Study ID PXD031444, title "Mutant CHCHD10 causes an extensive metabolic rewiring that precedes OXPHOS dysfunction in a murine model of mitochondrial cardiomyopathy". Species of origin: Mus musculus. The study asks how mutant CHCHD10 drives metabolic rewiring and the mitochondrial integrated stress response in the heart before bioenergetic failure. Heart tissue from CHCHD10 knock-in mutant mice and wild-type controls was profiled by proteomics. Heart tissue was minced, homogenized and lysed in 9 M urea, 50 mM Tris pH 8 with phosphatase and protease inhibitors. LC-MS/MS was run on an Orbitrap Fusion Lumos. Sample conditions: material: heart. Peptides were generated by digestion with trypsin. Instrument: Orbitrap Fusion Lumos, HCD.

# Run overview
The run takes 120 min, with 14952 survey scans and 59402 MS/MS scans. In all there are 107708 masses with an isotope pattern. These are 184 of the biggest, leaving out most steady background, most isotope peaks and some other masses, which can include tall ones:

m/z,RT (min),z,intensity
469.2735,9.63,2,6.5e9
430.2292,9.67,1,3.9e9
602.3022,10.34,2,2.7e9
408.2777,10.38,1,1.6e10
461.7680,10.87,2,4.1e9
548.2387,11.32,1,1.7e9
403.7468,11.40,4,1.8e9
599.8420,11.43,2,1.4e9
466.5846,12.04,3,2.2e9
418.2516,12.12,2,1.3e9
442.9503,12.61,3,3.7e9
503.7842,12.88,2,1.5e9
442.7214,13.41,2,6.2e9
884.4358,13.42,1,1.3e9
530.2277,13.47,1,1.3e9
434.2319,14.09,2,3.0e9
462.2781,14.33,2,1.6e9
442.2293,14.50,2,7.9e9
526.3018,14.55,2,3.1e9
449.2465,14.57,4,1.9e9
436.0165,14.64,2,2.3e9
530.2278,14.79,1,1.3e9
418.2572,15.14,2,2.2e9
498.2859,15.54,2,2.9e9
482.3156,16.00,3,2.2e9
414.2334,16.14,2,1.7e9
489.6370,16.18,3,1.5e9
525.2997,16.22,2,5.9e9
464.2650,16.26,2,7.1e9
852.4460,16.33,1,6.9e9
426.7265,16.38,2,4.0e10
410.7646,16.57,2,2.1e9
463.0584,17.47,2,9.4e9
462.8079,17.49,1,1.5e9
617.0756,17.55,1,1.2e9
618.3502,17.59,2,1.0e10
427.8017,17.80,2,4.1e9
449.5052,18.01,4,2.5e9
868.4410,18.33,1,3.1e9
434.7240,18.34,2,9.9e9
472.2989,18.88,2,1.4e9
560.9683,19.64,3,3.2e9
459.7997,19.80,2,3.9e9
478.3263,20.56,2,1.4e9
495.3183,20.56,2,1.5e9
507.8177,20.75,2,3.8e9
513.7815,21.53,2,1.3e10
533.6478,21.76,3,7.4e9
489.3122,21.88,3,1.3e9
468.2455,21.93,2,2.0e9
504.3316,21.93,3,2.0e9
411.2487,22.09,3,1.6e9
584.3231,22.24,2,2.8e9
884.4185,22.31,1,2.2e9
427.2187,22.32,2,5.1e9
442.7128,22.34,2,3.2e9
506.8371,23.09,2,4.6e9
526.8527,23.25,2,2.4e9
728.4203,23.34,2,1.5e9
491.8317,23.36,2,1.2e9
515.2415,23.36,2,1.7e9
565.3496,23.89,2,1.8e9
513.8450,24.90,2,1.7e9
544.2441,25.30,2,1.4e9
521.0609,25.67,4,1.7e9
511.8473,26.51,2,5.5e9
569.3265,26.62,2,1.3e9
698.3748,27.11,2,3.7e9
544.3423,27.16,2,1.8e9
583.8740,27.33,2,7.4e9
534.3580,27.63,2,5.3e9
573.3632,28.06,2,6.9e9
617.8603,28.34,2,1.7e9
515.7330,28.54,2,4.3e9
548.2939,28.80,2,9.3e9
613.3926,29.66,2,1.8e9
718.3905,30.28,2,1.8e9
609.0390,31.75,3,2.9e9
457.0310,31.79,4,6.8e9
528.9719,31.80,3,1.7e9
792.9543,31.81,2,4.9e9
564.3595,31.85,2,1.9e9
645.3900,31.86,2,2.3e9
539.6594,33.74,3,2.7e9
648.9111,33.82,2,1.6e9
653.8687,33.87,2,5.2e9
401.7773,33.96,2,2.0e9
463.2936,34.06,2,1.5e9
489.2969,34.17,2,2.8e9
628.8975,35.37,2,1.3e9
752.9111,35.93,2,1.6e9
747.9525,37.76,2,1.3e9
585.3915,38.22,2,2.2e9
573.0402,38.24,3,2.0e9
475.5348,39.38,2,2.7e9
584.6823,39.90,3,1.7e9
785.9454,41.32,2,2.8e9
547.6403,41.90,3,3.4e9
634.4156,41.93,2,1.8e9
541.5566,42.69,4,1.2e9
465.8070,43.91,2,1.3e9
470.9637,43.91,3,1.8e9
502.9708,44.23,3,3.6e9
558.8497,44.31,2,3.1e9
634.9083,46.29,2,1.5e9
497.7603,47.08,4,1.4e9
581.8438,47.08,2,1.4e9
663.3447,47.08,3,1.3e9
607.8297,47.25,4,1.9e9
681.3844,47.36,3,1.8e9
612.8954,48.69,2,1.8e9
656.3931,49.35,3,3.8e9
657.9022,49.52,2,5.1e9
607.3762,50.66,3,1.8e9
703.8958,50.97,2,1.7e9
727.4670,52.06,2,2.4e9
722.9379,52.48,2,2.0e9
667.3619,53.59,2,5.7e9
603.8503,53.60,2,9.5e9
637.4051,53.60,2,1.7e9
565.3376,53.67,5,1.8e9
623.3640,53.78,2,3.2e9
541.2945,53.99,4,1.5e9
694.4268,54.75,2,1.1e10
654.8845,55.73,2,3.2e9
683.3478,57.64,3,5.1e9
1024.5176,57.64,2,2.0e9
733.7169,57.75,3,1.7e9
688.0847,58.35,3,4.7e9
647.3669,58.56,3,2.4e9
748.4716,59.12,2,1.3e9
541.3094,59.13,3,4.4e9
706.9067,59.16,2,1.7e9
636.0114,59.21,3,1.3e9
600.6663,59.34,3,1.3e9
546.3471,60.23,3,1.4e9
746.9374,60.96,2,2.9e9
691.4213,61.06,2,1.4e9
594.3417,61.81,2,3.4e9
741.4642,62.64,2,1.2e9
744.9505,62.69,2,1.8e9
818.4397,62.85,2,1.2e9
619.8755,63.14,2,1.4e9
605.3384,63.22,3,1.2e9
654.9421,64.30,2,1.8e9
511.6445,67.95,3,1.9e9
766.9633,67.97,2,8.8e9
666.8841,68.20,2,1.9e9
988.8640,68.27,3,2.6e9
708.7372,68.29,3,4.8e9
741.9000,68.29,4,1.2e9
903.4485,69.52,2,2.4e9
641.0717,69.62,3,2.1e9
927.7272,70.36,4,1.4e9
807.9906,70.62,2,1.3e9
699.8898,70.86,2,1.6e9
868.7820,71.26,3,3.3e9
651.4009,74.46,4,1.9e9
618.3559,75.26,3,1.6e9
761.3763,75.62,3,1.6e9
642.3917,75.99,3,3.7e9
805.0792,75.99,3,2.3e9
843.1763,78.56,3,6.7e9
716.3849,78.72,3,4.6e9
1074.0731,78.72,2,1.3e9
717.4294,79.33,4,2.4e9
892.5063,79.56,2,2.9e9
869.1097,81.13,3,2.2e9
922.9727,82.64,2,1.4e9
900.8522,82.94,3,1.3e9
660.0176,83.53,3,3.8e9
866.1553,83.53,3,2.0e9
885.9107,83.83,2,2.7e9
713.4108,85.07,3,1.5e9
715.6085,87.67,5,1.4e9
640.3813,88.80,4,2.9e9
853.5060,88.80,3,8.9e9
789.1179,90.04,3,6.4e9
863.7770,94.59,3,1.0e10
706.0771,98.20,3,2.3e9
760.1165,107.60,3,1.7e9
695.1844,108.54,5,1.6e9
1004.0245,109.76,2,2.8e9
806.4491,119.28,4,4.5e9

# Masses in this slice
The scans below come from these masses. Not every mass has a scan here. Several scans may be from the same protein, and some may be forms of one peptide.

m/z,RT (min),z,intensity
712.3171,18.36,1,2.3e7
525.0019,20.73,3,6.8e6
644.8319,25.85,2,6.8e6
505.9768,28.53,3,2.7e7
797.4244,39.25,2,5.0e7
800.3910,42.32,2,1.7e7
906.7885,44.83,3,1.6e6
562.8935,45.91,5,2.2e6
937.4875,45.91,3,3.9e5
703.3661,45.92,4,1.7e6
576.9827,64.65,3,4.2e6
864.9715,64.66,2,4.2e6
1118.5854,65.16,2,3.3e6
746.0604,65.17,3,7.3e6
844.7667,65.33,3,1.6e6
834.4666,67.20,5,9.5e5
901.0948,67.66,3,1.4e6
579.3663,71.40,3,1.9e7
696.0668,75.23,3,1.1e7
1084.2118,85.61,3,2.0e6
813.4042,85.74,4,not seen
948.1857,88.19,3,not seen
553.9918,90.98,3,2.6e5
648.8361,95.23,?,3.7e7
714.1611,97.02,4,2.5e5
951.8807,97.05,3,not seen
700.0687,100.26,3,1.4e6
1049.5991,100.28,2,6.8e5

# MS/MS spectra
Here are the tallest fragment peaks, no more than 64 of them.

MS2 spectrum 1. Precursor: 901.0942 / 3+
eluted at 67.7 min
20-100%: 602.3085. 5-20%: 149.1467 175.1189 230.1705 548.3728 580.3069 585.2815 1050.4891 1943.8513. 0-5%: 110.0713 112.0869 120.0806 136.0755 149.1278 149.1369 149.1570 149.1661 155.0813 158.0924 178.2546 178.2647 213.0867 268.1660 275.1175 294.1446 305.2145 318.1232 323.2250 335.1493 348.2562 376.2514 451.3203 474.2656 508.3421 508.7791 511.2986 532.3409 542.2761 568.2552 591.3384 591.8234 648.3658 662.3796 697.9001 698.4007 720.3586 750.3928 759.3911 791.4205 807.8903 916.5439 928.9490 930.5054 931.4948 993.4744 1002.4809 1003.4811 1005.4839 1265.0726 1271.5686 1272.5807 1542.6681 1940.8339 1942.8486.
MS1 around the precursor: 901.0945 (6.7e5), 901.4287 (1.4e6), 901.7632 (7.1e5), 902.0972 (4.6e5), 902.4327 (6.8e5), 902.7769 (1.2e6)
Candidate: (+304.21)-AASGAERPDFC(+57.02)FLEEDPGLC(+57.02)R 90%
Annotated peaks:
| m/z | ion |
|---|---|
| 175.1189 | y1 |
| 335.1493 | y2 |
| 602.3085 | y5 |
| 1542.6681 | y12 |
| 376.2514 | b1 |
| 591.3384 | b4 |
| 662.3796 | b5 |
| 791.4205 | b6 |
| 474.2656 | b7^2 |
| 580.3069 | b9^2 |
| 1050.4891 | b16^2 |
| 158.0924 | y1-NH3 |
| 318.1232 | y2-NH3 |
| 585.2815 | y5-NH3 |
| 348.2562 | a1 |
| 155.0813 | int(PG) |
| 213.0867 | int(PD) |
| 268.1660 | int(PGL) |
| 568.2552 | int(FC(+57.02)FL) |
| 112.0869 | imm R-NH3 |
| 120.0806 | imm F |
| 305.2145 | cleaved tag |

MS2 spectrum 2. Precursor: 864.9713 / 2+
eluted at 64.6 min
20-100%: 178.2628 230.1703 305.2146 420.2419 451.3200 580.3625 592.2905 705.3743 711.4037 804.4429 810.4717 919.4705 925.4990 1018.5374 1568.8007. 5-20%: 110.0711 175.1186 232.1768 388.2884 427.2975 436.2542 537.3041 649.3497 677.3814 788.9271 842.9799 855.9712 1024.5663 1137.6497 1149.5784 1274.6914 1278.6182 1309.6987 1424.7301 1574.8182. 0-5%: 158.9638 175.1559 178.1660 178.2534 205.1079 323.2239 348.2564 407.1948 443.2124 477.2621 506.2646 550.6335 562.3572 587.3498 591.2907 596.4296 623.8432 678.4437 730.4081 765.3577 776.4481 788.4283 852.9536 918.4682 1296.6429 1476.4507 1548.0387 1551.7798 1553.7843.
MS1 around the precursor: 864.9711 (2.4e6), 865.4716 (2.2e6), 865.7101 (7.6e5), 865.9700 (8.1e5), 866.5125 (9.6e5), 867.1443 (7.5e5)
Candidate: (+304.21)-DGDIVDVMEK(+304.21) 99%
Annotated peaks:
| m/z | ion |
|---|---|
| 451.3200 | y1 |
| 580.3625 | y2 |
| 711.4037 | y3 |
| 810.4717 | y4 |
| 925.4990 | y5 |
| 1024.5663 | y6 |
| 1137.6497 | y7 |
| 1309.6987 | y9 |
| 420.2419 | b1 |
| 477.2621 | b2 |
| 592.2905 | b3 |
| 705.3743 | b4 |
| 804.4429 | b5 |
| 919.4705 | b6 |
| 1018.5374 | b7 |
| 1149.5784 | b8 |
| 1278.6182 | b9 |
| 562.3572 | y2-H2O |
| 677.3814 | a4 |
| 776.4481 | a5 |
| 855.9712 | precursor-H2O^2 |
| 443.2124 | int(DIVD) |
| 305.2146 | cleaved tag |

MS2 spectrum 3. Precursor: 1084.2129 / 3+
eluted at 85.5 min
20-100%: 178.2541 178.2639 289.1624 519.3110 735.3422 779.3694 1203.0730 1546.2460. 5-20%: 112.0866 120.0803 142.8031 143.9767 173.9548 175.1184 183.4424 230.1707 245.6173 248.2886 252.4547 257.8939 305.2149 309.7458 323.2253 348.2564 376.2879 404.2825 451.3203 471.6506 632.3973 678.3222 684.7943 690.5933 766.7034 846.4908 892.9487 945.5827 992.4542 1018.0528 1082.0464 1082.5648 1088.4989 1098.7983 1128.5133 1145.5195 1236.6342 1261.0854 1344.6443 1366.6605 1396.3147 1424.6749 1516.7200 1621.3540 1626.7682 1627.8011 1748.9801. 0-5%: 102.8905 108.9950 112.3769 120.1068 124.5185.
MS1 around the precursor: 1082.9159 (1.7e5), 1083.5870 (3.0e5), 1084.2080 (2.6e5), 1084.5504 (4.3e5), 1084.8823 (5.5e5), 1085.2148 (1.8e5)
Candidate: (+304.21)-VDLVDENFTELRGEIAGPPDTPYEGGR 99%
Annotated peaks:
| m/z | ion |
|---|---|
| 175.1184 | y1 |
| 289.1624 | y3 |
| 678.3222 | y6 |
| 779.3694 | y7 |
| 1088.4989 | y10 |
| 1145.5195 | y11 |
| 892.9487 | y17^2 |
| 1203.0730 | y22^2 |
| 1366.6605 | y25^2 |
| 404.2825 | b1 |
| 519.3110 | b2 |
| 632.3973 | b3 |
| 846.4908 | b5 |
| 1236.6342 | b8 |
| 376.2879 | a1 |
| 112.0866 | imm R-NH3 |
| 120.0803 | imm F |
| 305.2149 | cleaved tag |

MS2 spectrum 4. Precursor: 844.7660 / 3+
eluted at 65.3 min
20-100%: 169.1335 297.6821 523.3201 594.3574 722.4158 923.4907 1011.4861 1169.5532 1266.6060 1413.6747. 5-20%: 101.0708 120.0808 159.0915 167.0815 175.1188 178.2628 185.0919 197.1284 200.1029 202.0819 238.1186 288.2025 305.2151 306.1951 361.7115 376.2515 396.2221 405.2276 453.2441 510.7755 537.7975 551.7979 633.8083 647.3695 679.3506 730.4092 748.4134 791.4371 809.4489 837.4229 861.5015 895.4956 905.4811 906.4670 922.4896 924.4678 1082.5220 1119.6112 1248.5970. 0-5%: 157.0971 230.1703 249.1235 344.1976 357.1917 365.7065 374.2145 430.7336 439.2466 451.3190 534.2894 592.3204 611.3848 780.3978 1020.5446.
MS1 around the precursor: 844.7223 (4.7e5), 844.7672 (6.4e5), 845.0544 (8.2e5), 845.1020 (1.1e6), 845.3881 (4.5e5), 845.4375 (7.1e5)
Candidate: (+304.21)-AFAQSNPVFPSASSGTSFAAQR 99%
Annotated peaks:
| m/z | ion |
|---|---|
| 175.1188 | y1 |
| 374.2145 | y3 |
| 592.3204 | y5 |
| 679.3506 | y6 |
| 780.3978 | y7 |
| 837.4229 | y8 |
| 1011.4861 | y10 |
| 1082.5220 | y11 |
| 1169.5532 | y12 |
| 1266.6060 | y13 |
| 633.8083 | y13^2 |
| 1413.6747 | y14 |
| 376.2515 | b1 |
| 523.3201 | b2 |
| 594.3574 | b3 |
| 722.4158 | b4 |
| 809.4489 | b5 |
| 923.4907 | b6 |
| 1020.5446 | b7 |
| 1119.6112 | b8 |
| 357.1917 | y3-NH3 |
| 1248.5970 | y13-H2O |
| 791.4371 | b5-H2O |
| 905.4811 | b6-H2O |
| 906.4670 | b6-NH3 |
| 895.4956 | a6 |
| 157.0971 | int(PS-CO) |
| 167.0815 | int(PS-H2O) |
| 169.1335 | int(PV-CO) |
| 185.0919 | int(PS) |
| 197.1284 | int(PV) |
| 200.1029 | int(AQ) |
| 202.0819 | int(SN) |
| 344.1976 | int(PVF) |
| 101.0708 | imm Q |
| 120.0808 | imm F |
| 305.2151 | cleaved tag |

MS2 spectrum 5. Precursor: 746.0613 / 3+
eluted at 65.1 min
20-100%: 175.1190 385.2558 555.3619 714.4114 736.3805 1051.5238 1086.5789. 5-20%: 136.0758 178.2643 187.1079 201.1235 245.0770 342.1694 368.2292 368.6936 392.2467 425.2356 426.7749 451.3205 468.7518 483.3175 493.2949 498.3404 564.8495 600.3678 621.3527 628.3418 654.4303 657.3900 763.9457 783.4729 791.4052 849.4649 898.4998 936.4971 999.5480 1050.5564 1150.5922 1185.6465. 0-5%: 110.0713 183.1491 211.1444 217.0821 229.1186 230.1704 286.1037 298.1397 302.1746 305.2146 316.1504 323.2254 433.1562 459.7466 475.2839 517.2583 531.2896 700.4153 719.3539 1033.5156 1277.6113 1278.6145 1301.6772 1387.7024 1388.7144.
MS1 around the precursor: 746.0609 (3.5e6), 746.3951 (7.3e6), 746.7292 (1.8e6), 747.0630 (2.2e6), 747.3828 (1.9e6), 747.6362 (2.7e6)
Candidate: (+304.21)-STQDLSDVSTDEVGIPLR 99%
Annotated peaks:
| m/z | ion |
|---|---|
| 175.1190 | y1 |
| 385.2558 | y3 |
| 498.3404 | y4 |
| 555.3619 | y5 |
| 654.4303 | y6 |
| 783.4729 | y7 |
| 898.4998 | y8 |
| 999.5480 | y9 |
| 1086.5789 | y10 |
| 1185.6465 | y11 |
| 1387.7024 | y13 |
| 392.2467 | b1 |
| 493.2949 | b2 |
| 621.3527 | b3 |
| 736.3805 | b4 |
| 849.4649 | b5 |
| 936.4971 | b6 |
| 1051.5238 | b7 |
| 1150.5922 | b8 |
| 368.2292 | y3-NH3 |
| 475.2839 | b2-H2O |
| 719.3539 | b4-NH3 |
| 1033.5156 | b7-H2O |
| 183.1491 | int(IP-CO) |
| 187.1079 | int(VS) |
| 201.1235 | int(LS) |
| 211.1444 | int(IP) |
| 217.0821 | int(TD) |
| 229.1186 | int(DL) |
| 245.0770 | int(DE) |
| 298.1397 | int(DLS-H2O) |
| 316.1504 | int(DLS) |
| 433.1562 | int(STDE) |
| 305.2146 | cleaved tag |
| 1388.7144 | y13 iso1 |

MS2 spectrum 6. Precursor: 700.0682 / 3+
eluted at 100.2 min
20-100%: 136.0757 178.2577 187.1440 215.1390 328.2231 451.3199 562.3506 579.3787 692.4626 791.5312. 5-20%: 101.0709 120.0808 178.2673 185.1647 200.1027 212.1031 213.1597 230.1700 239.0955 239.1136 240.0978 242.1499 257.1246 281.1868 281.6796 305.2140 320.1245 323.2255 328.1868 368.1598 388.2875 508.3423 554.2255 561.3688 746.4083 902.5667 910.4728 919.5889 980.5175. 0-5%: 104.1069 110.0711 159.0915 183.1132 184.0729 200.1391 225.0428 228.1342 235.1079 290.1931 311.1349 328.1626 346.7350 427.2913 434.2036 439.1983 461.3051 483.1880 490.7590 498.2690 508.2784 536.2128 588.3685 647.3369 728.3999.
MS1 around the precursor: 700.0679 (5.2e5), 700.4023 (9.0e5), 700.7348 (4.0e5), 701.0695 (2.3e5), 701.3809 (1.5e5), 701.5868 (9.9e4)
Candidate: TLLVDGFYAAQQVLQK(+304.21) 99%
Annotated peaks:
| m/z | ion |
|---|---|
| 451.3199 | y1 |
| 579.3787 | y2 |
| 290.1931 | y2^2 |
| 692.4626 | y3 |
| 346.7350 | y3^2 |
| 791.5312 | y4 |
| 919.5889 | y5 |
| 215.1390 | b2 |
| 328.2231 | b3 |
| 427.2913 | b4 |
| 746.4083 | b7 |
| 980.5175 | b9 |
| 561.3688 | y2-H2O |
| 562.3506 | y2-NH3 |
| 281.6796 | y2-NH3^2 |
| 902.5667 | y5-NH3 |
| 728.3999 | b7-H2O |
| 187.1440 | a2 |
| 185.1647 | int(LV-CO) |
| 200.1027 | int(AQ) |
| 200.1391 | int(QV-CO) |
| 213.1597 | int(LV) |
| 228.1342 | int(QV) |
| 235.1079 | int(YA) |
| 242.1499 | int(LQ) |
| 257.1246 | int(QQ) |
| 320.1245 | int(DGF) |
| 328.1626 | int(AQQ) |
| 328.1868 | int(LVD) |
| 368.1598 | int(GFY) |
| 434.2036 | int(YAAQ) |
| 439.1983 | int(GFYA) |
| 483.1880 | int(DGFY) |
| 101.0709 | imm Q |
| 120.0808 | imm F |
| 136.0757 | imm Y |
| 305.2140 | cleaved tag |

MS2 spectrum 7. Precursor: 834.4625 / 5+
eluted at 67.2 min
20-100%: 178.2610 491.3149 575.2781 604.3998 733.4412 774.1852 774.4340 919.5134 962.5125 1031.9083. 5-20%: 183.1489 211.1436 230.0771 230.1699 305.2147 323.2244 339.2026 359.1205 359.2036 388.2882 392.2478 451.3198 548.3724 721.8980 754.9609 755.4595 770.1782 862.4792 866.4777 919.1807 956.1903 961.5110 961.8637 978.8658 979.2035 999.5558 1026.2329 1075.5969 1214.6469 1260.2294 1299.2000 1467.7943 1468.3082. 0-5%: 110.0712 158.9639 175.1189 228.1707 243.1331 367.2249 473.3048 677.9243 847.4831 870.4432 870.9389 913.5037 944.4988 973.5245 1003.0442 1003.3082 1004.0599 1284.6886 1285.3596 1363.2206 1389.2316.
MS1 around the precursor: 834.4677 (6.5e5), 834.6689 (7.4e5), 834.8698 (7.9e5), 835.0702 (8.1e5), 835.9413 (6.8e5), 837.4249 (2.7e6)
Candidate: (+304.21)-SVLEGGDIPLQGLSGLK(+304.21)RPSSSASTK(+304.21)DSESPR 90%
Annotated peaks:
| m/z | ion |
|---|---|
| 175.1189 | y1 |
| 359.2036 | y3 |
| 575.2781 | y5 |
| 870.4432 | y14^2 |
| 862.4792 | y19^3 |
| 919.1807 | y21^3 |
| 961.8637 | y22^3 |
| 999.5558 | y23^3 |
| 1031.9083 | y24^3 |
| 392.2478 | b1 |
| 491.3149 | b2 |
| 604.3998 | b3 |
| 733.4412 | b4 |
| 847.4831 | b6 |
| 962.5125 | b7 |
| 1075.5969 | b8 |
| 1284.6886 | y19-NH3^2 |
| 473.3048 | b2-H2O |
| 944.4988 | b7-H2O |
| 183.1489 | int(IP-CO) |
| 211.1436 | int(IP) |
| 230.0771 | int(GGD) |
| 243.1331 | int(LE) |
| 339.2026 | int(PLQ) |
| 359.1205 | int(EGGD) |
| 305.2147 | cleaved tag |
| 870.9389 | y14^2 iso1 |
| 919.5134 | y21^3 iso1 |

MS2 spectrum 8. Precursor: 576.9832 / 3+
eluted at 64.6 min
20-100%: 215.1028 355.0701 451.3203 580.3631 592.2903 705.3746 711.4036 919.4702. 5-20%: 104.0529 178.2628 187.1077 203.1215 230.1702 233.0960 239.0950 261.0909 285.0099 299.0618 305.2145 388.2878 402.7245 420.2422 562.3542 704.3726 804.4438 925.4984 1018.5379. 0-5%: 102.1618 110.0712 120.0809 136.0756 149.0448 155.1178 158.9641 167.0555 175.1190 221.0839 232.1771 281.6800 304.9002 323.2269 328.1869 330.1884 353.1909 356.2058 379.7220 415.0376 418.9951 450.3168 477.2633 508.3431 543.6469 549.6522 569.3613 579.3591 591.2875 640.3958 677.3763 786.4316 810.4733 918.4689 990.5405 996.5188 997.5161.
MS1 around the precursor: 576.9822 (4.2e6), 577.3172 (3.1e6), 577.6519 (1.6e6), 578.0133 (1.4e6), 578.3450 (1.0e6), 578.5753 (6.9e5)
The same neutral mass as scan 2, in a different charge state and at about the same time. Recurring here: that scan's b5, b6, b7, y1, y2, y3, y4 and y5.
Candidate: (+304.21)-DGDIVDVMEK(+304.21) 99%
Annotated peaks:
| m/z | ion |
|---|---|
| 451.3203 | y1 |
| 580.3631 | y2 |
| 711.4036 | y3 |
| 356.2058 | y3^2 |
| 810.4733 | y4 |
| 925.4984 | y5 |
| 420.2422 | b1 |
| 477.2633 | b2 |
| 592.2903 | b3 |
| 705.3746 | b4 |
| 804.4438 | b5 |
| 919.4702 | b6 |
| 1018.5379 | b7 |
| 562.3542 | y2-H2O |
| 281.6800 | y2-H2O^2 |
| 786.4316 | b5-H2O |
| 677.3763 | a4 |
| 990.5405 | a7 |
| 187.1077 | int(VD-CO) |
| 215.1028 | int(VD) |
| 233.0960 | int(ME-CO) |
| 261.0909 | int(ME) |
| 328.1869 | int(DIV) |
| 104.0529 | imm M |
| 305.2145 | cleaved tag |

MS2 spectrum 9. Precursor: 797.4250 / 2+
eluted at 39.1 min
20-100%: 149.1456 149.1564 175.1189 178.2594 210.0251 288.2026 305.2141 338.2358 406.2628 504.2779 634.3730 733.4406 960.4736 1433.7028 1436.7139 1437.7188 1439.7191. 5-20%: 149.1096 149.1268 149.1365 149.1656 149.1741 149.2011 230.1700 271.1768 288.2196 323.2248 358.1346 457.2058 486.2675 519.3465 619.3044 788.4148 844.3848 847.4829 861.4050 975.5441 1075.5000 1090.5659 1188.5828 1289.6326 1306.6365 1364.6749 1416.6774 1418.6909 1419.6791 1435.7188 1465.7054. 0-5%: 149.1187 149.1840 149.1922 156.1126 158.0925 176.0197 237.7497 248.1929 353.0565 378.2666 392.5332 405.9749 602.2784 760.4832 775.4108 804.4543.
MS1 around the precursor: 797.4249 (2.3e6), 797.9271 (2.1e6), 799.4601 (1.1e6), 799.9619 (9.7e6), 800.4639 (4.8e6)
Candidate: (+304.21)-TLDVNQDSELR 99%
Annotated peaks:
| m/z | ion |
|---|---|
| 175.1189 | y1 |
| 288.2026 | y2 |
| 504.2779 | y4 |
| 619.3044 | y5 |
| 861.4050 | y7 |
| 960.4736 | y8 |
| 1075.5000 | y9 |
| 1188.5828 | y10 |
| 406.2628 | b1 |
| 519.3465 | b2 |
| 634.3730 | b3 |
| 733.4406 | b4 |
| 847.4829 | b5 |
| 975.5441 | b6 |
| 1090.5659 | b7 |
| 1306.6365 | b9 |
| 158.0925 | y1-NH3 |
| 271.1768 | y2-NH3 |
| 486.2675 | y4-H2O |
| 602.2784 | y5-NH3 |
| 844.3848 | y7-NH3 |
| 378.2666 | a1 |
| 788.4148 | precursor-H2O^2 |
| 358.1346 | int(NQD) |
| 457.2058 | int(DVNQ) |
| 305.2141 | cleaved tag |

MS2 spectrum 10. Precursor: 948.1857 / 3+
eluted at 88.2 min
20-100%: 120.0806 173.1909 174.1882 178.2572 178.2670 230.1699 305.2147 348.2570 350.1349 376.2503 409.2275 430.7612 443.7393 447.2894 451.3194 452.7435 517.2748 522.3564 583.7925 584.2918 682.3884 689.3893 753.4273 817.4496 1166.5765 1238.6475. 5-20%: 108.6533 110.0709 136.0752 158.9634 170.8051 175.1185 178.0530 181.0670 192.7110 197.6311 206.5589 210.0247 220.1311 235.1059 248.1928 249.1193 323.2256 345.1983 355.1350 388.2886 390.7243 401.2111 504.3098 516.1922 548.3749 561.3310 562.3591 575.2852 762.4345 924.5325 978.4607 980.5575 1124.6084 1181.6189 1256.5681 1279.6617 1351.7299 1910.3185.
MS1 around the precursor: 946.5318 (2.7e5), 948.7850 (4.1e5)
Candidate: (+304.21)-AAGGQQSFDLLVIGGGSGGLAC(+57.02)AK(+304.21) 99%
Annotated peaks:
| m/z | ion |
|---|---|
| 451.3194 | y1 |
| 522.3564 | y2 |
| 682.3884 | y3 |
| 753.4273 | y4 |
| 980.5575 | y7 |
| 1124.6084 | y9 |
| 1181.6189 | y10 |
| 1238.6475 | y11 |
| 1351.7299 | y12 |
| 376.2503 | b1 |
| 447.2894 | b2 |
| 504.3098 | b3 |
| 561.3310 | b4 |
| 689.3893 | b5 |
| 817.4496 | b6 |
| 1166.5765 | b9 |
| 1279.6617 | b10 |
| 348.2570 | a1 |
| 235.1059 | int(SF) |
| 350.1349 | int(SFD) |
| 120.0806 | imm F |
| 305.2147 | cleaved tag |

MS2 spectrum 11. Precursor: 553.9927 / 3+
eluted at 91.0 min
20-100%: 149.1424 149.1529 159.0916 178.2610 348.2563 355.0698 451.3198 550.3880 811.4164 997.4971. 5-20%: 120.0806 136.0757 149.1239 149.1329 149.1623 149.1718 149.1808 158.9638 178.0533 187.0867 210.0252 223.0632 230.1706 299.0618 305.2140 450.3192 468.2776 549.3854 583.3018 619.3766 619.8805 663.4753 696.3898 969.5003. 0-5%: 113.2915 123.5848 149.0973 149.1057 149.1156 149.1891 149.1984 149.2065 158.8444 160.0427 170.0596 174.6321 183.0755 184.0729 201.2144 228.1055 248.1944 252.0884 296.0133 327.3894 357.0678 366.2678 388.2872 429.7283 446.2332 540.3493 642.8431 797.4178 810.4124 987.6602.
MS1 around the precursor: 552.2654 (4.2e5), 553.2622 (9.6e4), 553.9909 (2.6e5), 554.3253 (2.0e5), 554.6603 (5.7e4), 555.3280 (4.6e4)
Candidate: (+304.21)-YDLDWLVK(+304.21) 99%
Annotated peaks:
| m/z | ion |
|---|---|
| 451.3198 | y1 |
| 550.3880 | y2 |
| 663.4753 | y3 |
| 468.2776 | b1 |
| 583.3018 | b2 |
| 696.3898 | b3 |
| 811.4164 | b4 |
| 997.4971 | b5 |
| 969.5003 | a5 |
| 136.0757 | imm Y |
| 159.0916 | imm W |
| 305.2140 | cleaved tag |

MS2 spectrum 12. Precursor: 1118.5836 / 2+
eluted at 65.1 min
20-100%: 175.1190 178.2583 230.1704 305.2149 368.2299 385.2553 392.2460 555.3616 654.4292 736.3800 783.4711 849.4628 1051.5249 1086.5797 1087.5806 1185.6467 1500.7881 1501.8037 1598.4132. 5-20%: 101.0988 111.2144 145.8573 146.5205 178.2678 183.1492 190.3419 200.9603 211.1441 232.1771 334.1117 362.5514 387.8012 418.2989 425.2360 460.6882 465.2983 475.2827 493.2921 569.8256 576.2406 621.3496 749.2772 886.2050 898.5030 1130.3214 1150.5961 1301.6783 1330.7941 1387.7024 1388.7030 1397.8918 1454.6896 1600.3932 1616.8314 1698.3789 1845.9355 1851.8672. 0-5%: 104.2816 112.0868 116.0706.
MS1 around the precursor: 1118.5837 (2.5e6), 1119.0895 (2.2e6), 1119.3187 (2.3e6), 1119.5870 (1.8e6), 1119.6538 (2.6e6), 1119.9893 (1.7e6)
Same neutral mass as scan 5, in a different charge state and at about the same time. The peaks in common include scan 5's y3, y5, y6, y7, y8, y10, y11 and y13.
Candidate: (+304.21)-STQDLSDVSTDEVGIPLR 99%
Annotated peaks:
| m/z | ion |
|---|---|
| 175.1190 | y1 |
| 385.2553 | y3 |
| 555.3616 | y5 |
| 654.4292 | y6 |
| 783.4711 | y7 |
| 898.5030 | y8 |
| 1086.5797 | y10 |
| 1185.6467 | y11 |
| 1387.7024 | y13 |
| 1500.7881 | y14 |
| 392.2460 | b1 |
| 493.2921 | b2 |
| 621.3496 | b3 |
| 736.3800 | b4 |
| 849.4628 | b5 |
| 1051.5249 | b7 |
| 1150.5961 | b8 |
| 368.2299 | y3-NH3 |
| 475.2827 | b2-H2O |
| 465.2983 | a2 |
| 183.1492 | int(IP-CO) |
| 211.1441 | int(IP) |
| 112.0868 | imm R-NH3 |
| 305.2149 | cleaved tag |
| 1087.5806 | y10 iso1 |

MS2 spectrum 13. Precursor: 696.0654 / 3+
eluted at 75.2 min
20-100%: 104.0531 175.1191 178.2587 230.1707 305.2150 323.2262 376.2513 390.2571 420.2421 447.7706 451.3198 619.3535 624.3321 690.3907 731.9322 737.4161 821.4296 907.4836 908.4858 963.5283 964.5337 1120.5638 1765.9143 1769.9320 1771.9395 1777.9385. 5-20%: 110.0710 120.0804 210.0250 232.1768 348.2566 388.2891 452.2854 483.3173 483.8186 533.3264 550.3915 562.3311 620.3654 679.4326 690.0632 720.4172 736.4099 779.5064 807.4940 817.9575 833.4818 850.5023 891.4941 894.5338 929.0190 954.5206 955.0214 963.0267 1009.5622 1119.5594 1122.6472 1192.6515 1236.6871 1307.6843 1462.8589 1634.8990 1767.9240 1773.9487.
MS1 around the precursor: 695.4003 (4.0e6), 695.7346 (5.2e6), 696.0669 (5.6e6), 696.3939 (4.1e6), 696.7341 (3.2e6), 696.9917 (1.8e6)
Candidate: (+304.21)-FGDLLNIDDTAK(+304.21)R 99%
Annotated peaks:
| m/z | ion |
|---|---|
| 175.1191 | y1 |
| 779.5064 | y4 |
| 390.2571 | y4^2 |
| 894.5338 | y5 |
| 447.7706 | y5^2 |
| 1009.5622 | y6 |
| 1122.6472 | y7 |
| 1236.6871 | y8 |
| 1462.8589 | y10 |
| 731.9322 | y10^2 |
| 1634.8990 | y12 |
| 817.9575 | y12^2 |
| 452.2854 | b1 |
| 624.3321 | b3 |
| 737.4161 | b4 |
| 850.5023 | b5 |
| 1192.6515 | b8 |
| 1307.6843 | b9 |
| 690.0632 | precursor-H2O^3 |
| 690.3907 | precursor-NH3^3 |
| 720.4172 | int(DTAK(+304.21)) |
| 120.0804 | imm F |
| 305.2150 | cleaved tag |

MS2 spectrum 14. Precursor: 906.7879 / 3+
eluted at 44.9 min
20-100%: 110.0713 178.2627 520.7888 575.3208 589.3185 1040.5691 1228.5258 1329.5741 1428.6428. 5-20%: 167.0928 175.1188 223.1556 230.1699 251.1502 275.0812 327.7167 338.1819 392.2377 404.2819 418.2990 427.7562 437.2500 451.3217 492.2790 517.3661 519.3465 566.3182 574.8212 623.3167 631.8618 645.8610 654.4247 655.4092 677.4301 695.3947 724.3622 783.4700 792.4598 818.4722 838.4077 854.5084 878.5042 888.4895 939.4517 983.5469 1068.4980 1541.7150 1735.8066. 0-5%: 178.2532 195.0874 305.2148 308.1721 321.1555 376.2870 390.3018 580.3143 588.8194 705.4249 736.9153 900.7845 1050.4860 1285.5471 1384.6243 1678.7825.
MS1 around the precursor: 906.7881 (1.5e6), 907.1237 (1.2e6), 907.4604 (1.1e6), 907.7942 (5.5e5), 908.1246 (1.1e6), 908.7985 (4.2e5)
Candidate: (+304.21)-VLHEAEGHIVTC(+57.02)ETNTGEVYR 99%
Annotated peaks:
| m/z | ion |
|---|---|
| 175.1188 | y1 |
| 338.1819 | y2 |
| 437.2500 | y3 |
| 623.3167 | y5 |
| 724.3622 | y6 |
| 838.4077 | y7 |
| 939.4517 | y8 |
| 1068.4980 | y9 |
| 1228.5258 | y10 |
| 1329.5741 | y11 |
| 1428.6428 | y12 |
| 1541.7150 | y13 |
| 1678.7825 | y14 |
| 1735.8066 | y15 |
| 404.2819 | b1 |
| 517.3661 | b2 |
| 654.4247 | b3 |
| 327.7167 | b3^2 |
| 783.4700 | b4 |
| 392.2377 | b4^2 |
| 854.5084 | b5 |
| 427.7562 | b5^2 |
| 983.5469 | b6 |
| 492.2790 | b6^2 |
| 1040.5691 | b7 |
| 520.7888 | b7^2 |
| 589.3185 | b8^2 |
| 645.8610 | b9^2 |
| 695.3947 | b10^2 |
| 321.1555 | y2-NH3 |
| 1050.4860 | y9-H2O |
| 580.3143 | b8-H2O^2 |
| 736.9153 | b11-H2O^2 |
| 376.2870 | a1 |
| 900.7845 | precursor-H2O^3 |
| 167.0928 | int(GH-CO) |
| 195.0874 | int(GH) |
| 223.1556 | int(LH-CO) |
| 251.1502 | int(LH) |
| 308.1721 | int(GHI) |
| 110.0713 | imm H |
| 305.2148 | cleaved tag |

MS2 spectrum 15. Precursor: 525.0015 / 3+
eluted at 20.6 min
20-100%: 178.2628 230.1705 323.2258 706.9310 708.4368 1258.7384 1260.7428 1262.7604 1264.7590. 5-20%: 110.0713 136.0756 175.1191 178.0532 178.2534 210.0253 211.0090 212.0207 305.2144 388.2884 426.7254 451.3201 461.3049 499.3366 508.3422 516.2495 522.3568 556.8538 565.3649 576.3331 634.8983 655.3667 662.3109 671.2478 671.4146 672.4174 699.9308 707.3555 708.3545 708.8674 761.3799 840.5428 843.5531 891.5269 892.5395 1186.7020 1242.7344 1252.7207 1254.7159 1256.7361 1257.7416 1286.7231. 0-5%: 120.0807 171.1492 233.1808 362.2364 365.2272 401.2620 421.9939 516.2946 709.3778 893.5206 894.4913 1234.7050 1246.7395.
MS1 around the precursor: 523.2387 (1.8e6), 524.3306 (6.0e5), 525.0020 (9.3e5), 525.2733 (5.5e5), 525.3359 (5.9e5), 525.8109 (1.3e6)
Candidate: (+304.21)-GVDK(+304.21)GGK(+304.21) 90%
Annotated peaks:
| m/z | ion |
|---|---|
| 451.3201 | y1 |
| 508.3422 | y2 |
| 565.3649 | y3 |
| 499.3366 | y4^2 |
| 556.8538 | y5^2 |
| 362.2364 | b1 |
| 461.3049 | b2 |
| 576.3331 | b3 |
| 305.2144 | cleaved tag |

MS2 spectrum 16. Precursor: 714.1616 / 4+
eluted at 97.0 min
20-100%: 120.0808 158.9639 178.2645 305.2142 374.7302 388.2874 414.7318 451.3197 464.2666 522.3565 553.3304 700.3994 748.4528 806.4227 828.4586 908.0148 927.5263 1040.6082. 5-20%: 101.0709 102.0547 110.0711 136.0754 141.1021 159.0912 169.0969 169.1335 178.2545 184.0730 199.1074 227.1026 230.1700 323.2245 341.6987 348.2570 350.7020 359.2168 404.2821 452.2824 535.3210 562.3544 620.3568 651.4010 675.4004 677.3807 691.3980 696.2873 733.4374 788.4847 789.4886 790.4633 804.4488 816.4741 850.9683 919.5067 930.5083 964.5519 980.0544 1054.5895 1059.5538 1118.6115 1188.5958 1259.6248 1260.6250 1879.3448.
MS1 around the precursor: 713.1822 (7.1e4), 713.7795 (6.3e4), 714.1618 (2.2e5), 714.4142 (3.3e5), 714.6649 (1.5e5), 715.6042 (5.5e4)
Candidate: (+304.21)-FTFQVLIDEK(+304.21)EFPEAK(+304.21) 99%
Annotated peaks:
| m/z | ion |
|---|---|
| 451.3197 | y1 |
| 522.3565 | y2 |
| 651.4010 | y3 |
| 748.4528 | y4 |
| 374.7302 | y4^2 |
| 850.9683 | y9^2 |
| 452.2824 | b1 |
| 553.3304 | b2 |
| 700.3994 | b3 |
| 828.4586 | b4 |
| 927.5263 | b5 |
| 1040.6082 | b6 |
| 980.0544 | b11^2 |
| 535.3210 | b2-H2O |
| 199.1074 | int(PE-CO) |
| 227.1026 | int(PE) |
| 562.3544 | int(EK(+304.21)) |
| 677.3807 | int(DEK(+304.21)) |
| 691.3980 | int(EK(+304.21)E) |
| 790.4633 | int(IDEK(+304.21)) |
| 806.4227 | int(DEK(+304.21)E) |
| 101.0709 | imm Q |
| 102.0547 | imm E |
| 120.0808 | imm F |
| 305.2142 | cleaved tag |

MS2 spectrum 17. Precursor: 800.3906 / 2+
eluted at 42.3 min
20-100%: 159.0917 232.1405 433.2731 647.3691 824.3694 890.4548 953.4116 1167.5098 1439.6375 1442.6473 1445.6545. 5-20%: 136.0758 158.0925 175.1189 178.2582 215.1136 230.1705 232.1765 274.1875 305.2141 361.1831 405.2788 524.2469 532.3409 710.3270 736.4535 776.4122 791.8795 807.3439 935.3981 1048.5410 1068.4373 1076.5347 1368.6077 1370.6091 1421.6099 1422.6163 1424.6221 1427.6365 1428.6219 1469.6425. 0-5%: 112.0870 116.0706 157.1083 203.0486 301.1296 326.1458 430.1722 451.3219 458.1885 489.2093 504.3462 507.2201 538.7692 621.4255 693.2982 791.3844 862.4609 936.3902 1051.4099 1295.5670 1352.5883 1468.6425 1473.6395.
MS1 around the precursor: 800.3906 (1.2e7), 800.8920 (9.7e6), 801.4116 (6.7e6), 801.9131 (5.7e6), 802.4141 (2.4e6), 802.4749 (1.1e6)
Candidate: (+304.21)-QVDENWYEGR 99%
Annotated peaks:
| m/z | ion |
|---|---|
| 175.1189 | y1 |
| 232.1405 | y2 |
| 361.1831 | y3 |
| 524.2469 | y4 |
| 710.3270 | y5 |
| 824.3694 | y6 |
| 953.4116 | y7 |
| 1068.4373 | y8 |
| 1167.5098 | y9 |
| 433.2731 | b1 |
| 532.3409 | b2 |
| 647.3691 | b3 |
| 776.4122 | b4 |
| 890.4548 | b5 |
| 1076.5347 | b6 |
| 157.1083 | y1-H2O |
| 158.0925 | y1-NH3 |
| 215.1136 | y2-NH3 |
| 507.2201 | y4-NH3 |
| 693.2982 | y5-NH3 |
| 807.3439 | y6-NH3 |
| 935.3981 | y7-H2O |
| 936.3902 | y7-NH3 |
| 1051.4099 | y8-NH3 |
| 405.2788 | a1 |
| 504.3462 | a2 |
| 862.4609 | a5 |
| 1048.5410 | a6 |
| 791.3844 | precursor-H2O^2 |
| 791.8795 | precursor-NH3^2 |
| 301.1296 | int(NW) |
| 430.1722 | int(ENW) |
| 458.1885 | int(VDEN) |
| 112.0870 | imm R-NH3 |
| 136.0758 | imm Y |
| 159.0917 | imm W |
| 305.2141 | cleaved tag |

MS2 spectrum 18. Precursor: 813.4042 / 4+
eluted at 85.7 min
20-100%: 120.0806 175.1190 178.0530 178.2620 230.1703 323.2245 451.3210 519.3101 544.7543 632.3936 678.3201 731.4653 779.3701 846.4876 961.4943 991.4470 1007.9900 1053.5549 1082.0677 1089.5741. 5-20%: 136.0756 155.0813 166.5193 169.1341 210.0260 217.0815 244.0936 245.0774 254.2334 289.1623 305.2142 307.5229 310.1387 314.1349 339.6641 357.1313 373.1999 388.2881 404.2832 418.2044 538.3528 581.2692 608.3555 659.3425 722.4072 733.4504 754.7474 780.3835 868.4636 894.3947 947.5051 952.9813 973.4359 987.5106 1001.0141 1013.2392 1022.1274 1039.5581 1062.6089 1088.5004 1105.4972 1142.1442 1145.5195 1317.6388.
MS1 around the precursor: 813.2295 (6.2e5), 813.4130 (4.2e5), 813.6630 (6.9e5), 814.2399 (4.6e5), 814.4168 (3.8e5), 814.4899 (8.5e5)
The same neutral mass as scan 3, at another charge and at about the same time. Shared peaks include that scan's b3, b5, y1, y3, y6, y7, y10 and y11.
Candidate: (+304.21)-VDLVDENFTELRGEIAGPPDTPYEGGR 90%
Annotated peaks:
| m/z | ion |
|---|---|
| 175.1190 | y1 |
| 289.1623 | y3 |
| 418.2044 | y4 |
| 581.2692 | y5 |
| 678.3201 | y6 |
| 339.6641 | y6^2 |
| 779.3701 | y7 |
| 894.3947 | y8 |
| 991.4470 | y9 |
| 1088.5004 | y10 |
| 544.7543 | y10^2 |
| 1145.5195 | y11 |
| 1007.9900 | y19^2 |
| 404.2832 | b1 |
| 519.3101 | b2 |
| 632.3936 | b3 |
| 731.4653 | b4 |
| 846.4876 | b5 |
| 1089.5741 | b7 |
| 868.4636 | b12^2 |
| 961.4943 | b14^2 |
| 1053.5549 | b16^2 |
| 1082.0677 | b17^2 |
| 973.4359 | y9-H2O |
| 952.9813 | b14-NH3^2 |
| 155.0813 | int(GP) |
| 217.0815 | int(DT) |
| 244.0936 | int(EN) |
| 245.0774 | int(DE) |
| 310.1387 | int(PPD) |
| 314.1349 | int(PDT) |
| 120.0806 | imm F |
| 136.0756 | imm Y |
| 305.2142 | cleaved tag |

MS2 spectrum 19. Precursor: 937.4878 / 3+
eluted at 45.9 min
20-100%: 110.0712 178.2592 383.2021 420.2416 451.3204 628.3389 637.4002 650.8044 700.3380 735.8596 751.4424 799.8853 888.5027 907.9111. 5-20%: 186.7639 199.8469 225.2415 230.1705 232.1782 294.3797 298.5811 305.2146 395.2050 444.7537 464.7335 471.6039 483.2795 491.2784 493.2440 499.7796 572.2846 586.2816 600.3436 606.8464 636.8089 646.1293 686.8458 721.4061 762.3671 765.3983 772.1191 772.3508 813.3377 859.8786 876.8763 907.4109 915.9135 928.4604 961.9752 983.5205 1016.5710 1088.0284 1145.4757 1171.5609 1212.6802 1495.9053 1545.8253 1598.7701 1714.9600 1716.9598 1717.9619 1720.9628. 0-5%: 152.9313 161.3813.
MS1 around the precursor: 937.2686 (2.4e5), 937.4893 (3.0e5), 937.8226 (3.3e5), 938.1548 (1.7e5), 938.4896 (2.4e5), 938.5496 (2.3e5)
Candidate: (+304.21)-DAHHYGWEVAQPVQHNWK(+304.21) 99%
Annotated peaks:
| m/z | ion |
|---|---|
| 451.3204 | y1 |
| 637.4002 | y2 |
| 751.4424 | y3 |
| 888.5027 | y4 |
| 444.7537 | y4^2 |
| 1212.6802 | y7 |
| 606.8464 | y7^2 |
| 420.2416 | b1 |
| 491.2784 | b2 |
| 628.3389 | b3 |
| 765.3983 | b4 |
| 383.2021 | b4^2 |
| 928.4604 | b5 |
| 464.7335 | b5^2 |
| 493.2440 | b6^2 |
| 1171.5609 | b7 |
| 586.2816 | b7^2 |
| 650.8044 | b8^2 |
| 700.3380 | b9^2 |
| 735.8596 | b10^2 |
| 1598.7701 | b11 |
| 799.8853 | b11^2 |
| 961.9752 | b14^2 |
| 600.3436 | a3 |
| 762.3671 | int(PVQHNW) |
| 110.0712 | imm H |
| 305.2146 | cleaved tag |

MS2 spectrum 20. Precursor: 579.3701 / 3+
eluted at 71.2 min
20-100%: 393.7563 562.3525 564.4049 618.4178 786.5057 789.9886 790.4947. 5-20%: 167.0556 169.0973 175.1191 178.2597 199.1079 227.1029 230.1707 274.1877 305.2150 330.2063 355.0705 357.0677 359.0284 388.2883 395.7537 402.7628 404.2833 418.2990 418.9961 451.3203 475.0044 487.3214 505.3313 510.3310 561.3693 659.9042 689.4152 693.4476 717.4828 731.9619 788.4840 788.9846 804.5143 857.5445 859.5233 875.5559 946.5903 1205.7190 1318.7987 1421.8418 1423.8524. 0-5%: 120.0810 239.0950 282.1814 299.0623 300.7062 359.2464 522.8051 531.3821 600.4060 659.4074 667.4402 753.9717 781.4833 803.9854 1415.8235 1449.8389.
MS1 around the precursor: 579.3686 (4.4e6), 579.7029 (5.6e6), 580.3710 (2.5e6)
Candidate: (+304.21)-LIGELAK(+304.21)EVR 90%
Annotated peaks:
| m/z | ion |
|---|---|
| 175.1191 | y1 |
| 274.1877 | y2 |
| 510.3310 | y6^2 |
| 1205.7190 | y8 |
| 1318.7987 | y9 |
| 659.9042 | y9^2 |
| 418.2990 | b1 |
| 531.3821 | b2 |
| 667.4402 | b7^2 |
| 731.9619 | b8^2 |
| 305.2150 | cleaved tag |

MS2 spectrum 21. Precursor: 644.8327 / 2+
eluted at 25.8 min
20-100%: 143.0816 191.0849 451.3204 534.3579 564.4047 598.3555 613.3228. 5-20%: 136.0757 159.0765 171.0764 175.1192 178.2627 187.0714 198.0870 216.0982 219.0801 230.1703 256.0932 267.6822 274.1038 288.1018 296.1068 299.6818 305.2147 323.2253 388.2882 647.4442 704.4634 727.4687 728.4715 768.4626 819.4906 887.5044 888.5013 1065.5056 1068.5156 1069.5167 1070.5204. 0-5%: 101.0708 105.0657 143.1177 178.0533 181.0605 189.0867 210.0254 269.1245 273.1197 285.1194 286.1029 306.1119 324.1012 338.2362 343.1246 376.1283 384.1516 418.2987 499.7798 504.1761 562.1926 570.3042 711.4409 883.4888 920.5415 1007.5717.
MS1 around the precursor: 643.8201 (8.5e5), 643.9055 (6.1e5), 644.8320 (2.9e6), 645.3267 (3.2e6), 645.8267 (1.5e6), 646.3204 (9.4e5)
Candidate: DASQC(+57.02)YIK(+304.21) 99%
Annotated peaks:
| m/z | ion |
|---|---|
| 451.3204 | y1 |
| 564.4047 | y2 |
| 727.4687 | y3 |
| 887.5044 | y4 |
| 187.0714 | b2 |
| 274.1038 | b3 |
| 562.1926 | b5 |
| 256.0932 | b3-H2O |
| 384.1516 | b4-H2O |
| 159.0765 | a2 |
| 376.1283 | int(SQC(+57.02)) |
| 101.0708 | imm Q |
| 136.0757 | imm Y |
| 305.2147 | cleaved tag |

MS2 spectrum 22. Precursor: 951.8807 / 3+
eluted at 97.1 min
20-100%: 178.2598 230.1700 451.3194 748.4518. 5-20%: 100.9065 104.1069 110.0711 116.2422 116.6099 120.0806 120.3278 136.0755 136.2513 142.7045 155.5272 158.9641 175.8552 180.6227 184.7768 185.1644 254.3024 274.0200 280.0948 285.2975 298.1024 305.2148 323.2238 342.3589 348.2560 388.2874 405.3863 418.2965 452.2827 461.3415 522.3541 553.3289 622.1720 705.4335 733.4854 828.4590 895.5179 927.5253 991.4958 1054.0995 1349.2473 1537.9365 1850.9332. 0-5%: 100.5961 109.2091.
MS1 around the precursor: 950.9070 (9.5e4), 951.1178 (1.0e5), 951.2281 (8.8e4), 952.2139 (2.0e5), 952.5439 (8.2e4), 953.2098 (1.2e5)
The same neutral mass as scan 16, in a different charge state and at about the same time. The peaks in common include that scan's b1, b2, b4, b5, y1, y2 and y4.
Candidate: (+304.21)-FTFQVLIDEK(+304.21)EFPEAK(+304.21) 99%
Annotated peaks:
| m/z | ion |
|---|---|
| 451.3194 | y1 |
| 522.3541 | y2 |
| 748.4518 | y4 |
| 895.5179 | y5 |
| 452.2827 | b1 |
| 553.3289 | b2 |
| 828.4590 | b4 |
| 927.5253 | b5 |
| 120.0806 | imm F |
| 305.2148 | cleaved tag |

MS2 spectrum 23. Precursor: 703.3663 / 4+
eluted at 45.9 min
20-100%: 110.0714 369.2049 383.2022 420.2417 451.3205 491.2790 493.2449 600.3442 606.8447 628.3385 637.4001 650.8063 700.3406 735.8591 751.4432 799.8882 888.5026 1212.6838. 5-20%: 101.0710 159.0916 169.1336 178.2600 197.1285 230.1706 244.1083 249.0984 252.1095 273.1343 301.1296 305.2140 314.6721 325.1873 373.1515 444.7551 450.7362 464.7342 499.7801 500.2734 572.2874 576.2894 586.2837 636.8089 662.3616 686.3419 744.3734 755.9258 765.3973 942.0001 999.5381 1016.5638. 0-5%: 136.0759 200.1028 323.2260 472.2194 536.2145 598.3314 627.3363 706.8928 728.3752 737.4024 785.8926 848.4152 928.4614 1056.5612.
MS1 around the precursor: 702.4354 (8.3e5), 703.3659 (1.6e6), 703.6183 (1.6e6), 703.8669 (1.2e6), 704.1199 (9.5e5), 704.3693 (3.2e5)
The same neutral mass as scan 19, at another charge and at about the same time. The peaks in common include that scan's b11^2, y1, y2, y3, y4, y4^2, y7 and y7^2.
Candidate: (+304.21)-DAHHYGWEVAQPVQHNWK(+304.21) 99%
Annotated peaks:
| m/z | ion |
|---|---|
| 451.3205 | y1 |
| 637.4001 | y2 |
| 751.4432 | y3 |
| 888.5026 | y4 |
| 444.7551 | y4^2 |
| 1016.5638 | y5 |
| 1212.6838 | y7 |
| 606.8447 | y7^2 |
| 755.9258 | y10^2 |
| 942.0001 | y13^2 |
| 728.3752 | y15^3 |
| 420.2417 | b1 |
| 491.2790 | b2 |
| 628.3385 | b3 |
| 314.6721 | b3^2 |
| 765.3973 | b4 |
| 383.2022 | b4^2 |
| 928.4614 | b5 |
| 464.7342 | b5^2 |
| 493.2449 | b6^2 |
| 586.2837 | b7^2 |
| 650.8063 | b8^2 |
| 700.3406 | b9^2 |
| 735.8591 | b10^2 |
| 799.8882 | b11^2 |
| 848.4152 | b12^2 |
| 999.5381 | y5-NH3 |
| 500.2734 | y5-NH3^2 |
| 598.3314 | y7-NH3^2 |
| 662.3616 | y8-NH3^2 |
| 600.3442 | a3 |
| 737.4024 | a4 |
| 169.1336 | int(PV-CO) |
| 197.1285 | int(PV) |
| 200.1028 | int(AQ) |
| 244.1083 | int(GW) |
| 252.1095 | int(HN) |
| 273.1343 | int(HY-CO) |
| 301.1296 | int(HY) |
| 325.1873 | int(QPV) |
| 373.1515 | int(GWE) |
| 472.2194 | int(GWEV) |
| 536.2145 | int(YGWE) |
| 576.2894 | int(PVQHN) |
| 101.0710 | imm Q |
| 110.0714 | imm H |
| 136.0759 | imm Y |
| 159.0916 | imm W |
| 305.2140 | cleaved tag |

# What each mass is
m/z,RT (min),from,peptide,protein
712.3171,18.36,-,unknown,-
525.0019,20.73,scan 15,(+304.21)-GVDK(+304.21)GGK(+304.21),Txnrd2
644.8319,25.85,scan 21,DASQC(+57.02)YIK(+304.21),Txnrd2
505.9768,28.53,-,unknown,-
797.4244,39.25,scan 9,(+304.21)-TLDVNQDSELR,S100a13
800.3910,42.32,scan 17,(+304.21)-QVDENWYEGR,Sorbs1
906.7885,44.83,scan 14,(+304.21)-VLHEAEGHIVTC(+57.02)ETNTGEVYR,Snrpd3
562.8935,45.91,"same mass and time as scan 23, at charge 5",(+304.21)-DAHHYGWEVAQPVQHNWK(+304.21),Txnrd2
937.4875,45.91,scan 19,(+304.21)-DAHHYGWEVAQPVQHNWK(+304.21),Txnrd2
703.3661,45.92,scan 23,(+304.21)-DAHHYGWEVAQPVQHNWK(+304.21),Txnrd2
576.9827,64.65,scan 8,(+304.21)-DGDIVDVMEK(+304.21),Sorbs1
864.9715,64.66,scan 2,(+304.21)-DGDIVDVMEK(+304.21),Sorbs1
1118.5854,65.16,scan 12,(+304.21)-STQDLSDVSTDEVGIPLR,a variant or close relative of Sorbs1
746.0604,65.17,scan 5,(+304.21)-STQDLSDVSTDEVGIPLR,a variant or close relative of Sorbs1
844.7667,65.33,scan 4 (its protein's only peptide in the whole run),(+304.21)-AFAQSNPVFPSASSGTSFAAQR,Rbm20 (or a close relative) (rests on one peptide)
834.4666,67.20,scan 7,(+304.21)-SVLEGGDIPLQGLSGLK(+304.21)RPSSSASTK(+304.21)DSESPR,a variant or close relative of Sorbs1
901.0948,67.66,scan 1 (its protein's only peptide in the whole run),(+304.21)-AASGAERPDFC(+57.02)FLEEDPGLC(+57.02)R,Tfpi (rests on one peptide)
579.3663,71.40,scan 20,(+304.21)-LIGELAK(+304.21)EVR,S100a13
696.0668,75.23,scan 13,(+304.21)-FGDLLNIDDTAK(+304.21)R,Sorbs1
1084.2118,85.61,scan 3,(+304.21)-VDLVDENFTELRGEIAGPPDTPYEGGR,Ube2k
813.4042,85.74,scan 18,(+304.21)-VDLVDENFTELRGEIAGPPDTPYEGGR,Ube2k
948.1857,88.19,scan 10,(+304.21)-AAGGQQSFDLLVIGGGSGGLAC(+57.02)AK(+304.21),Txnrd2
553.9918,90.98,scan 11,(+304.21)-YDLDWLVK(+304.21),Tmlhe
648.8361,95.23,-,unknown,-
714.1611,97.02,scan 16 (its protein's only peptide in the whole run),(+304.21)-FTFQVLIDEK(+304.21)EFPEAK(+304.21),Eif2ak2 (rests on one peptide)
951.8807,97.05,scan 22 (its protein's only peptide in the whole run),(+304.21)-FTFQVLIDEK(+304.21)EFPEAK(+304.21),Eif2ak2 (rests on one peptide)
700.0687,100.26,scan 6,TLLVDGFYAAQQVLQK(+304.21),Tmlhe
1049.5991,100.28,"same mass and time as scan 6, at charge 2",TLLVDGFYAAQQVLQK(+304.21),Tmlhe

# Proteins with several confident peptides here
- Scans 2, 5, 7, 8, 12, 13 and 17: 5 peptides of Sorbin and SH3 domain-containing protein 1 (Sorbs1, Q62417) or of its close relatives.
- Scans 6 and 11: 2 peptides of Trimethyllysine dioxygenase, mitochondrial (Tmlhe, Q91ZE0). These scans cover residues 128-135 and 269-284 of its 421 residues.
- Scans 9 and 20: 2 peptides of Protein S100-A13 (S100a13, P97352). These scans cover residues 62-72 and 79-88 of its 98 residues.
- Scans 10, 15, 19, 21 and 23: 4 peptides of Thioredoxin reductase 2, mitochondrial (Txnrd2, Q9JLT4). These scans cover residues 33-56, 109-126, 169-175 and 442-449 of its 524 residues.